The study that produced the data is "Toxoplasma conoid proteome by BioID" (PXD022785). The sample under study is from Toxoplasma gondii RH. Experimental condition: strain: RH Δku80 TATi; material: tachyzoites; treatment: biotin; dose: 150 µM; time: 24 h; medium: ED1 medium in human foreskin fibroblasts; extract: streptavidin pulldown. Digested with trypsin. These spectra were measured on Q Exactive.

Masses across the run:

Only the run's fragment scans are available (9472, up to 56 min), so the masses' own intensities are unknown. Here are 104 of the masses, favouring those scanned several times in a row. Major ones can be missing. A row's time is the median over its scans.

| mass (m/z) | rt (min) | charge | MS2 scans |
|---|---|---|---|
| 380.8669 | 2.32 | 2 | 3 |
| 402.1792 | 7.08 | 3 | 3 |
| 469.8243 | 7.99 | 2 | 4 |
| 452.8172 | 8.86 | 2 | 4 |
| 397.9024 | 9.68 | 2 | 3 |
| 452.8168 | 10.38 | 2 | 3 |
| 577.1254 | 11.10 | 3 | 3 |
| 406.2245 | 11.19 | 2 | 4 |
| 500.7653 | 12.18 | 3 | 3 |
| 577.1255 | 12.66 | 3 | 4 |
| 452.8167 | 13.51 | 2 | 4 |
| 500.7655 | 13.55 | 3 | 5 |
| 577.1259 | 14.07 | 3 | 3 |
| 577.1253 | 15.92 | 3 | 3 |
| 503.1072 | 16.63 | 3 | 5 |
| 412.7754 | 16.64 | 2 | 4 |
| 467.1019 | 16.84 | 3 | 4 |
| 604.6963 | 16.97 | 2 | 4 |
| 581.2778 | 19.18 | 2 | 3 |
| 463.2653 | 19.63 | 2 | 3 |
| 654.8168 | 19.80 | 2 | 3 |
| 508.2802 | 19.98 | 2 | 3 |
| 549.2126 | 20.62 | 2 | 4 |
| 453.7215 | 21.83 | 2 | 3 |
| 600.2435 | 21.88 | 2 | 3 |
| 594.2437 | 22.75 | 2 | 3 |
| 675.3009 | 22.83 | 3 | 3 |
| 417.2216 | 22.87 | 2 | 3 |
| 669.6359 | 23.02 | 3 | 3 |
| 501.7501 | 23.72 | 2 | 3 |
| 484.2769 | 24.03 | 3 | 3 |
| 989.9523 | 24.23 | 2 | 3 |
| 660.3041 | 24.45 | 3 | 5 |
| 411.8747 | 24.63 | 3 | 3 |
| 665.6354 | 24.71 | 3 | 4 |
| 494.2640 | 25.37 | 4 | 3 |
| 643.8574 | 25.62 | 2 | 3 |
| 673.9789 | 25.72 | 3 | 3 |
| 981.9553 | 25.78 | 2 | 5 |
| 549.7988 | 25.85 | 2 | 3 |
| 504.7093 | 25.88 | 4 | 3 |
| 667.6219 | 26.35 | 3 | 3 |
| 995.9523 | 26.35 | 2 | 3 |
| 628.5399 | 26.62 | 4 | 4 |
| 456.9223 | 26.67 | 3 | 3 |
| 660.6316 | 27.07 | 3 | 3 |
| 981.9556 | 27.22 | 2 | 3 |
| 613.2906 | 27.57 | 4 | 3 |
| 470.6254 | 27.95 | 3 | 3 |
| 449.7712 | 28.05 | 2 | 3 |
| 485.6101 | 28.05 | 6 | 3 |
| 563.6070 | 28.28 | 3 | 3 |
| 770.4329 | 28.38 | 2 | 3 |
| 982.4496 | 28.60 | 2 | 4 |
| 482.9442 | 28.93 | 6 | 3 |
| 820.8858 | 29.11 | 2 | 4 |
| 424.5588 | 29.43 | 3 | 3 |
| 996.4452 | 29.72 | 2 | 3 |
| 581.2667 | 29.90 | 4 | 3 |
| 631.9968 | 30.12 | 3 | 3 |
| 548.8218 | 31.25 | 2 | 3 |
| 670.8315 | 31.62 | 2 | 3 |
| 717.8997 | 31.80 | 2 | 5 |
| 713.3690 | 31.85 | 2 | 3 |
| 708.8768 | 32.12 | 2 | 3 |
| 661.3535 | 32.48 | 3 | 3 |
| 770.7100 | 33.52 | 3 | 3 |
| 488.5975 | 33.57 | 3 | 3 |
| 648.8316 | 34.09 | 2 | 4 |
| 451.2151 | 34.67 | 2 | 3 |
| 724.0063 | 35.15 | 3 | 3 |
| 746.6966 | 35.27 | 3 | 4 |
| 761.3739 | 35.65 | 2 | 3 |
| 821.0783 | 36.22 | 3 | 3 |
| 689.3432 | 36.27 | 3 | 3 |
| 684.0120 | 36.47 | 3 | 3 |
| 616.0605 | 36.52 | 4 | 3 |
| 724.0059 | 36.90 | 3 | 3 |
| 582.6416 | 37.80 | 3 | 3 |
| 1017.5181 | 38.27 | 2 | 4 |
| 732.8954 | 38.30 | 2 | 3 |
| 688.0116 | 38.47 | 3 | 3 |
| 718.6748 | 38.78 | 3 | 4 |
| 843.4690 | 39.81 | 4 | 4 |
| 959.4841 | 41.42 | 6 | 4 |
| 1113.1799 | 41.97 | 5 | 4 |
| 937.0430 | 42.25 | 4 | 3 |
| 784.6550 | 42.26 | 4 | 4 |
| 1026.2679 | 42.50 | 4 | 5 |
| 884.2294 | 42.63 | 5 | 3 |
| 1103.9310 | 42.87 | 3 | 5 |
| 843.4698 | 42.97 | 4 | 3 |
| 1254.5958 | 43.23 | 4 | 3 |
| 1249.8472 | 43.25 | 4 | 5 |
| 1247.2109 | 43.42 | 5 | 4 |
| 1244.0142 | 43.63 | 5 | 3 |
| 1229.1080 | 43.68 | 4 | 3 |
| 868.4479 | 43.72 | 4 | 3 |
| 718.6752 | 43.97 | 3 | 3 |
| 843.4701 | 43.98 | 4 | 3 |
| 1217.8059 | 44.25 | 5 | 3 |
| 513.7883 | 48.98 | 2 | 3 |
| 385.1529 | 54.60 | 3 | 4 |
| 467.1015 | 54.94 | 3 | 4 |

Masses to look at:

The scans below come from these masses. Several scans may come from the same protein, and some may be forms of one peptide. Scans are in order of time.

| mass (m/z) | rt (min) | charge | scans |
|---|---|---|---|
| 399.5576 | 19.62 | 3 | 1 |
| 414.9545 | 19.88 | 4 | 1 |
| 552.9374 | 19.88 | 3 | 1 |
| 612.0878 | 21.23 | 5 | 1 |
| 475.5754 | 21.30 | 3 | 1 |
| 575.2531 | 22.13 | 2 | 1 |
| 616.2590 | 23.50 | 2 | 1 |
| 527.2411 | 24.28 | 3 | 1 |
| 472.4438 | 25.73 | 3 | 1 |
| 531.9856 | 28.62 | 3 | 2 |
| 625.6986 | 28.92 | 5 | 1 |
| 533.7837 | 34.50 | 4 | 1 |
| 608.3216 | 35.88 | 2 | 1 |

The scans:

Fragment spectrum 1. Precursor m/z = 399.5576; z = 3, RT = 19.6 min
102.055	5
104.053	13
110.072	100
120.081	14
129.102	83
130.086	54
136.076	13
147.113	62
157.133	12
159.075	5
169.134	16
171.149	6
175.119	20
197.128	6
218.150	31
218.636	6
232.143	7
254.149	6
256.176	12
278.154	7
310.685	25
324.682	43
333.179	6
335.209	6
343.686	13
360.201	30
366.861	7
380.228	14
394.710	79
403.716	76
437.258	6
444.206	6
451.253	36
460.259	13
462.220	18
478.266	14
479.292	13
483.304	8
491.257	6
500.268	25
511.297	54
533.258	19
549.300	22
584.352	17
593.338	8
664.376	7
Explained peaks:
110.07	H immonium
129.10	y1-H2O
394.71	b8-H2O++
403.72	b8++
147.11	y1
130.09	y1-NH3
511.30	b5
324.68	b6++
451.25	b9-H2O++
360.20	b7++
549.30	y5
169.13	int VP-CO
120.08	b2-NH3++
478.27	y4
460.26	b9++
343.69	y6++
104.05	M immonium
256.18	b2
483.30	a5
278.15	y2
197.13	int VP
218.64	b4-H2O++
159.08	int TG
Ranked matches:
1. RVPTGHASLMK, probability 0.99

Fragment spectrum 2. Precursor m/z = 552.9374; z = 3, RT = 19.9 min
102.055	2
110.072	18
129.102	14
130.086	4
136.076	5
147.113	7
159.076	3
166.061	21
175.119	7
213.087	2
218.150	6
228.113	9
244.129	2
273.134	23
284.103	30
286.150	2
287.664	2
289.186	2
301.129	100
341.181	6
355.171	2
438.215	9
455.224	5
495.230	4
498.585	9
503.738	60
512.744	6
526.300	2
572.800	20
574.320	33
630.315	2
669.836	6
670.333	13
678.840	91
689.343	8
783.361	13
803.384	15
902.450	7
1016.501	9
Explained peaks:
301.13	b2
678.84	y13++
574.32	y6
273.13	a2
572.80	y11++
110.07	H immonium
803.38	y8
129.10	y1-H2O
670.33	y13-NH3++
498.59	y14+++
1016.50	y10
689.34	y7
147.11	y1
902.45	y9
341.18	int PDK
669.84	y13-H2O++
218.15	y2
136.08	Y immonium
455.22	int PDKN
130.09	y1-NH3
159.08	int SA
630.32	y12++
213.09	int PD
244.13	int DK
289.19	y3
287.66	y6++
Ranked matches:
1. YHPDKNVNDPTSAAK, probability 0.99

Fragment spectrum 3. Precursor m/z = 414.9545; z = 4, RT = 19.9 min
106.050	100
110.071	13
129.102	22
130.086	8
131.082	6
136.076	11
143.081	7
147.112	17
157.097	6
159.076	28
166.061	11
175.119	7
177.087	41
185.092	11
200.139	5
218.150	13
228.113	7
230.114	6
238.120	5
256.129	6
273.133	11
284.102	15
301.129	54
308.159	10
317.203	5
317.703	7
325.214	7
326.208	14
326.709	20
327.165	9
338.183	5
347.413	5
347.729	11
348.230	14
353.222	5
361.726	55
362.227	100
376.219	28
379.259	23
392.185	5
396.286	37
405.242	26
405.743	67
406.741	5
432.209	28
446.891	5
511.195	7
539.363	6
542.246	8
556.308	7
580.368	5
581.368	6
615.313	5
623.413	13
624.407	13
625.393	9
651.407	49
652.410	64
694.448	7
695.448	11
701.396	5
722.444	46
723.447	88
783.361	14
The same neutral mass as scan 2, in a different charge state and at about the same time. Recurring here: that scan's b2, y1 and y2.
Explained peaks:
301.13	b2
376.22	y4
129.10	y1-H2O
147.11	y1
110.07	H immonium
218.15	y2
136.08	Y immonium
273.13	a2
130.09	y1-NH3
542.25	b9++
556.31	y6-H2O
200.14	y2-H2O
Ranked matches:
1. YHPDKNVNDPTSAAK, probability 0.90

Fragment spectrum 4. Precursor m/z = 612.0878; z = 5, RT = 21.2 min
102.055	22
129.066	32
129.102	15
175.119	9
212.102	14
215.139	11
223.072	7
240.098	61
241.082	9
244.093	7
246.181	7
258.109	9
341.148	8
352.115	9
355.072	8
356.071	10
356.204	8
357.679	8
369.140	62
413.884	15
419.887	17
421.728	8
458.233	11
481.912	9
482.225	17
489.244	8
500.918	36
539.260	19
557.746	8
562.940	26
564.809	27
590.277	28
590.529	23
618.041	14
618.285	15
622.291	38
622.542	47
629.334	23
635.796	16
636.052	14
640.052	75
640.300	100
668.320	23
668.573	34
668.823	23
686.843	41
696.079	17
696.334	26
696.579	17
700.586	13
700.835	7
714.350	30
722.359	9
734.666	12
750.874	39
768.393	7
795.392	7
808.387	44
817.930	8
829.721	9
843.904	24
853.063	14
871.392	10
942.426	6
Explained peaks:
369.14	b3-H2O
240.10	b2-H2O
808.39	y16++
686.84	y13++
750.87	y15++
500.92	y15+++
129.07	int GA
714.35	y7
564.81	y11++
562.94	y17+++
696.33	y7-H2O
843.90	y17++
629.33	y12++
102.06	a1
539.26	y16+++
482.23	b4-H2O
419.89	y12+++
853.06	y25+++
734.67	y22+++
458.23	y13+++
481.91	y14+++
175.12	y1
241.08	b2-NH3
722.36	y14++
258.11	b2
489.24	y5
421.73	y8++
357.68	y7++
356.20	int AQR
244.09	int ADG
Ranked matches:
1. EQELAQRPSDSEADGADEGTKKPQGAGER, probability 0.99

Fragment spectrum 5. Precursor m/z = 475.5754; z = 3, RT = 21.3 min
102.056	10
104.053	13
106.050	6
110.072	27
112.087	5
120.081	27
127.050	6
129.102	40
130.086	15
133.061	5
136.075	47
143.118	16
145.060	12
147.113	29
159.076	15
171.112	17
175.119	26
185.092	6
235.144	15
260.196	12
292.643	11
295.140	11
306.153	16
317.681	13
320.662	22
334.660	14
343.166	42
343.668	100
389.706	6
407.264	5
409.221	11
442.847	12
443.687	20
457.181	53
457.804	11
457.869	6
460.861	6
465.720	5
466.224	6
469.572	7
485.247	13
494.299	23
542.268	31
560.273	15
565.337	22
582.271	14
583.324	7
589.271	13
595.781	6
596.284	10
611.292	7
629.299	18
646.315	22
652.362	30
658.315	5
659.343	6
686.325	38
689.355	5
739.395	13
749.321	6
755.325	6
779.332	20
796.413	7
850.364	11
Explained peaks:
343.67	b8++
129.10	y1-H2O
686.33	b8
542.27	b6
652.36	y6
147.11	y1
120.08	F immonium
494.30	y4
565.34	y5
629.30	b7
306.15	b7-H2O++
159.08	int SA
130.09	y1-NH3
334.66	b8-H2O++
485.25	b5
317.68	y6-H2O++
739.40	y7
260.20	y2
145.06	int SG
796.41	y8
469.57	precursor-H2O+++
611.29	b7-H2O
389.71	y8-H2O++
185.09	int PS
466.22	b11++
127.05	int SG-H2O
112.09	R-NH3 immonium
407.26	y3
Ranked matches:
1. RPSSGGSGSSASFIK, probability 0.99

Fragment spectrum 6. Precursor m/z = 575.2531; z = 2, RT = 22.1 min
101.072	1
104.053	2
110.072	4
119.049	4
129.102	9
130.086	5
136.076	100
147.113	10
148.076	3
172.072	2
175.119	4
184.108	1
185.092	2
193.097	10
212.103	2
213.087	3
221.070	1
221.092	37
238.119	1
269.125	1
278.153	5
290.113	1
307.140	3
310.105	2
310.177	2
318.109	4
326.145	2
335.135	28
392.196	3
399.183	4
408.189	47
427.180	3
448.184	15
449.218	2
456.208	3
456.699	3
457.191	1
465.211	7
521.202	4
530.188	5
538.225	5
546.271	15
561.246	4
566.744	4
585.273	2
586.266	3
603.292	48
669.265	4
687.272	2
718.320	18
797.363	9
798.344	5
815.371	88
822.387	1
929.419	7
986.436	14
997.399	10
Explained peaks:
136.08	Y immonium
815.37	y8
603.29	y6
408.19	y8++
221.09	b2
335.14	b3
718.32	y7
546.27	y5
986.44	y10
147.11	y1
193.10	a2
129.10	y1-H2O
797.36	y8-H2O
465.21	y9++
929.42	y9
278.15	y2
798.34	y8-NH3
530.19	b5-NH3
130.09	y1-NH3
538.23	int PDGPGN
399.18	y8-H2O++
566.74	precursor-NH3++
318.11	b3-NH3
307.14	a3
456.70	y9-NH3++
213.09	int PD
586.27	y6-NH3
392.20	y3
456.21	y9-H2O++
172.07	int GN
326.15	int GPGN
185.09	int PD-CO
449.22	y4
212.10	int NP
104.05	M immonium
269.13	int GNP
184.11	int NP-CO
Ranked matches:
1. YGNPDGPGNMK, probability 0.99

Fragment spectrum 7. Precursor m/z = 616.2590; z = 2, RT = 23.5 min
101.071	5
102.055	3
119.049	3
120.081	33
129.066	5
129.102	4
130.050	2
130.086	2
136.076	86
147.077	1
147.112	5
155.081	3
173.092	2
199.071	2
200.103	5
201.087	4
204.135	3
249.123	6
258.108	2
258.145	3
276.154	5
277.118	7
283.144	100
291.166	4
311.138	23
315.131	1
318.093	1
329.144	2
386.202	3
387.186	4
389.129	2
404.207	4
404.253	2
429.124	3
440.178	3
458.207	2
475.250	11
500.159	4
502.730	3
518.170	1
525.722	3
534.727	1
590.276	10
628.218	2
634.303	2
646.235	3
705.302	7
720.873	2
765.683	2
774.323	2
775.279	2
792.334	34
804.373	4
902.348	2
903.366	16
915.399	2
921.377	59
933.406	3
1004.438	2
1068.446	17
Explained peaks:
283.14	a2
136.08	Y immonium
921.38	y8
792.33	y7
120.08	F immonium
311.14	b2
1068.45	y9
903.37	y8-H2O
475.25	y4
590.28	y5
705.30	y6
277.12	int FE
249.12	int FE-CO
276.15	y2
101.07	Q immonium
200.10	int AQ
147.11	y1
129.10	y1-H2O
387.19	y3-NH3
258.15	y2-H2O
386.20	y3-H2O
102.06	E immonium
440.18	b3
525.72	y9-H2O++
389.13	int SDDA
130.09	y1-NH3
258.11	int QE
329.14	int AQE
774.32	y7-H2O
534.73	y9++
318.09	int SDD
315.13	int DAQ
Ranked matches:
1. YFESDDAQEK, probability 0.99

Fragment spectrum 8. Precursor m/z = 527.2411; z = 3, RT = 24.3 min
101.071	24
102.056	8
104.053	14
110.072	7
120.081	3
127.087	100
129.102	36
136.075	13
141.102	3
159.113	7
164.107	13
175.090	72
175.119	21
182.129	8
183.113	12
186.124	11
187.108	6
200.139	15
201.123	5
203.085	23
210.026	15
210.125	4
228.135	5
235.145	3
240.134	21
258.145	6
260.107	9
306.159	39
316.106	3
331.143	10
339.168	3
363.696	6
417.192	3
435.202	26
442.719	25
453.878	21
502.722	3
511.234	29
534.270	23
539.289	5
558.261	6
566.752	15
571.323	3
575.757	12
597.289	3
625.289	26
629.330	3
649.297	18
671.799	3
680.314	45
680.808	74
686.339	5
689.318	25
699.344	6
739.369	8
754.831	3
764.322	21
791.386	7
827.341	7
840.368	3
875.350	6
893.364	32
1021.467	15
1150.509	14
Explained peaks:
680.81	y11-NH3++
175.09	a2
680.31	y11-H2O++
306.16	y2
893.36	y7
511.23	y8++
435.20	y3
625.29	y10++
689.32	y11++
101.07	Q immonium
203.09	b2
534.27	y4
175.12	y1
764.32	y6
240.13	int EK-H2O
649.30	y5
1021.47	y8
566.75	y9-H2O++
200.14	int QV-CO
104.05	M immonium
1150.51	y9
575.76	y9++
331.14	b3
260.11	int MQ
102.06	E immonium
875.35	y7-H2O
258.15	int EK
228.14	int QV
502.72	y8-NH3++
417.19	y3-H2O
Ranked matches:
1. AMQVEKEDDVEMR, probability 0.99

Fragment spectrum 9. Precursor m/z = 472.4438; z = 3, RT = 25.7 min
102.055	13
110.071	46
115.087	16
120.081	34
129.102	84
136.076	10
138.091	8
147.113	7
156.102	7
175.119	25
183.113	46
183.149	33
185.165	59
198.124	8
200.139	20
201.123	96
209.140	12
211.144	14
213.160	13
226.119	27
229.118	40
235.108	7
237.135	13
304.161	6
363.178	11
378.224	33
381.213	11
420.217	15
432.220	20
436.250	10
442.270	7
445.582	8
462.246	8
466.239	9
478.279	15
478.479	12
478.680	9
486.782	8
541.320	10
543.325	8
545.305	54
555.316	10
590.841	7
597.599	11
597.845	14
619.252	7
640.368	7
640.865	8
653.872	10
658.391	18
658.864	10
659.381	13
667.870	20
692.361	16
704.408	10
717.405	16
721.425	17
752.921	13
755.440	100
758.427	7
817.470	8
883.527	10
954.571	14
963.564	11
Explained peaks: no assignments
Ranked matches: unknown

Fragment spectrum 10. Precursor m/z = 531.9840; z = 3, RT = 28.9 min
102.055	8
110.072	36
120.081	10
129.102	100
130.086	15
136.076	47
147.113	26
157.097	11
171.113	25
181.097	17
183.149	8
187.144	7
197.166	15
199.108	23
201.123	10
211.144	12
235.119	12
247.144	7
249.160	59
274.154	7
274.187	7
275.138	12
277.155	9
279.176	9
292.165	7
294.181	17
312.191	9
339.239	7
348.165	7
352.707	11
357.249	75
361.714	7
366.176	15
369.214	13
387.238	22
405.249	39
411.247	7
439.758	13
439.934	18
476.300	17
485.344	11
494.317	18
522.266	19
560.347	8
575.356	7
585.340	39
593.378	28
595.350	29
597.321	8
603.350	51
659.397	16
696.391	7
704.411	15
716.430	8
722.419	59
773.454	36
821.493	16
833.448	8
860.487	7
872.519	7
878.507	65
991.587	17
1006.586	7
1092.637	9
Explained peaks:
129.10	y1-H2O
357.25	y3
878.51	y8
722.42	y6
249.16	int YI-CO
603.35	b5
136.08	Y immonium
405.25	b3
585.34	b5-H2O
773.45	b7
110.07	H immonium
595.35	y11++
593.38	y5
147.11	y1
171.11	int LG
199.11	int PT
991.59	y9
181.10	int PT-H2O
476.30	y4-H2O
294.18	int IPT-H2O
821.49	y7
130.09	y1-NH3
366.18	int EVH
704.41	y6-H2O
369.21	int PTLG
439.76	y8++
235.12	int HP
275.14	b2-NH3
211.14	int IP
157.10	int GV
352.71	y6-H2O++
1092.64	y10
277.16	int YI
312.19	int IPT
102.06	E immonium
716.43	b6
597.32	int PTLGVE
183.15	int IP-CO
361.71	y6++
411.25	y7++
292.17	b2
274.15	b2-H2O
872.52	b8
339.24	y3-H2O
575.36	a5
348.17	int EVH-H2O
Ranked matches:
1. KYIPTLGVEVHPLK, probability 0.99

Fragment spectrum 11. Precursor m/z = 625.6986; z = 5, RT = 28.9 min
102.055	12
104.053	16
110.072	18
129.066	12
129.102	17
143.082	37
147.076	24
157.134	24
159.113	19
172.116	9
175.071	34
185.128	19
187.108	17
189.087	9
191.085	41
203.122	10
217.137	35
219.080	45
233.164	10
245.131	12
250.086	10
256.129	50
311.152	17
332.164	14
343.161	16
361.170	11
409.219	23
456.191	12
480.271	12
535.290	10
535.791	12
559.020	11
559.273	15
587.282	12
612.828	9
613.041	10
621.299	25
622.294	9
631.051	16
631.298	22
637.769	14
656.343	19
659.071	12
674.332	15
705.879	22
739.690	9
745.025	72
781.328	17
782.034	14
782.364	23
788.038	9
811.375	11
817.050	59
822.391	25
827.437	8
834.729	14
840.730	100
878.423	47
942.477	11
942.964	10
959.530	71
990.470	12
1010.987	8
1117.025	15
Explained peaks:
840.73	y23+++
745.03	y20+++
959.53	y8
817.05	y22+++
256.13	b3-H2O
878.42	y24+++
219.08	int SM
191.09	int SM-CO
217.14	int MI-CO
175.07	b2
621.30	y5
147.08	a2
157.13	int IA-CO
409.22	y3
705.88	y12++
185.13	int IA
656.34	y11++
159.11	int SV-CO
110.07	H immonium
311.15	y5++
187.11	int SV
343.16	b4-H2O
104.05	M immonium
674.33	y18+++
1117.03	y20++
332.16	int SMI
102.06	E immonium
587.28	b6-H2O
245.13	int MI
480.27	y8++
535.79	y9-H2O++ M+1
361.17	b4
535.29	y9-H2O++
612.83	y10++
788.04	y21+++
622.29	precursor-NH3^5
827.44	y15++
1010.99	y18++
Ranked matches:
1. SSVSMIASEPDHDDGSVVSHQPIKPDFSR, probability 0.99

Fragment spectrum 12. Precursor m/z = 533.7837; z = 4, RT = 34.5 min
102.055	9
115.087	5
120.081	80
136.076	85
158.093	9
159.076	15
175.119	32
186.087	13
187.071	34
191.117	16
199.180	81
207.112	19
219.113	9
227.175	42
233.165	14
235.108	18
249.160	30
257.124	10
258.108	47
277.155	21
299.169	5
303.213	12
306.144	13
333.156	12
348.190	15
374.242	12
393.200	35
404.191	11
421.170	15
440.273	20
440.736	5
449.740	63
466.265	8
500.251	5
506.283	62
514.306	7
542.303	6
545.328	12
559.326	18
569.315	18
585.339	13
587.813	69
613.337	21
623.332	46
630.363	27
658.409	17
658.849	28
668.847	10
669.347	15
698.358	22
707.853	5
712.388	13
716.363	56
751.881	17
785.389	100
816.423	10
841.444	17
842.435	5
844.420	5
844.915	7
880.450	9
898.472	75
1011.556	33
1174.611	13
Explained peaks:
785.39	y6
136.08	Y immonium
199.18	a2
120.08	F immonium
898.47	y7
587.81	y9++
449.74	y7++
506.28	y8++
716.36	y12++
258.11	int AAD
623.33	y10++
227.18	b2
393.20	y6++
187.07	int AD
1011.56	y8
175.12	y1
249.16	int YL-CO
658.85	y11++
630.36	b6
698.36	y5
277.16	int YL
613.34	b6-NH3
440.27	y3
207.11	int AY-CO
559.33	b5
569.32	y4
235.11	int AY
751.88	y13++
191.12	int FA-CO
159.08	int AD-CO
348.19	int AYL
421.17	int DAAY
306.14	int AAY
1174.61	y9
186.09	int AN
333.16	int FAN
303.21	y2
374.24	b3
404.19	int FANA
257.12	int ANA
816.42	b8
102.06	E immonium
158.09	y1-NH3
219.11	int FA
844.92	y15++ M+1
542.30	b5-NH3
440.74	y7-H2O++
707.85	y12-NH3++
844.42	y15++
Ranked matches:
1. LLFANAADAAYLLSEEHKR, probability 0.99

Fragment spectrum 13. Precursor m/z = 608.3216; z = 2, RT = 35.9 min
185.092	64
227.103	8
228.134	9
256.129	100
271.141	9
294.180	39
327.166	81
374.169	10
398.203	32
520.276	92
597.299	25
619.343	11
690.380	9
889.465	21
Explained peaks:
256.13	b3
520.28	y4
327.17	b4
185.09	b2
294.18	y2
398.20	b5
597.30	b7
619.34	y5
374.17	int PEF
271.14	int AAQ
690.38	y6
228.13	a3
227.10	int PE
Ranked matches:
1. [+42.0106]-AAAAAQAVPEFK, probability 0.99

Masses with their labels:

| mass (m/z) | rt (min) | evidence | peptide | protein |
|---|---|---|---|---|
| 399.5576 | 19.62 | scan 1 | RVPTGHASLMK | Apical cap protein 1 (B9PK14) |
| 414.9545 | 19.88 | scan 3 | YHPDKNVNDPTSAAK | DnaJ domain-containing protein (B9PKL4) |
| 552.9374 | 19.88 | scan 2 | YHPDKNVNDPTSAAK | DnaJ domain-containing protein (B9PKL4) |
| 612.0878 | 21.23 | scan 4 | EQELAQRPSDSEADGADEGTKKPQGAGER | Putative mitochondrial inner membrane translocase TIM44 (A0A7J6K0S1) |
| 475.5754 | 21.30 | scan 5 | RPSSGGSGSSASFIK | Putative mitochondrial inner membrane translocase TIM44 (A0A7J6K0S1) |
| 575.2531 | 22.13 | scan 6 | YGNPDGPGNMK | DnaJ domain-containing protein (B9PKL4) |
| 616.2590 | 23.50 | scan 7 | YFESDDAQEK | Apical cap protein 1 (B9PK14) |
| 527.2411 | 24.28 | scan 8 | AMQVEKEDDVEMR | DnaJ domain-containing protein (B9PKL4) |
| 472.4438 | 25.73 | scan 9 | unlabelled | - |
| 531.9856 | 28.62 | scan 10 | KYIPTLGVEVHPLK | GTP-binding nuclear protein (A0A125YV47) |
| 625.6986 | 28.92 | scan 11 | SSVSMIASEPDHDDGSVVSHQPIKPDFSR | Apical cap protein 1 (B9PK14) |
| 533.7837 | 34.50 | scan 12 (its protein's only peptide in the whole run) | LLFANAADAAYLLSEEHKR | Putative transmembrane protein (B9PMS1) (rests on one peptide) |
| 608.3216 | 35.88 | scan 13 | [+42.0106]-AAAAAQAVPEFK | GTP-binding nuclear protein (A0A125YV47) |

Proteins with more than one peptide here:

- Scans 1, 7 and 11: 3 peptides of Apical cap protein 1 (BN1205_095600, B9PK14). These scans cover residues 53-62, 151-179 and 300-310 of its 386 residues.
- Scans 2, 3, 6 and 8: 3 peptides of DnaJ domain-containing protein (BN1205_073760, B9PKL4). These scans cover residues 157-171, 194-204 and 286-298 of its 675 residues.
- Scans 4 and 5: 2 peptides of Putative mitochondrial inner membrane translocase TIM44 (TGRH88_047140, A0A7J6K0S1). These scans cover residues 175-189 and 342-370 of its 598 residues.
- Scans 10 and 13: 2 peptides of GTP-binding nuclear protein (TGVEG_248340, A0A125YV47). These scans cover residues 15-26 and 52-65 of its 229 residues.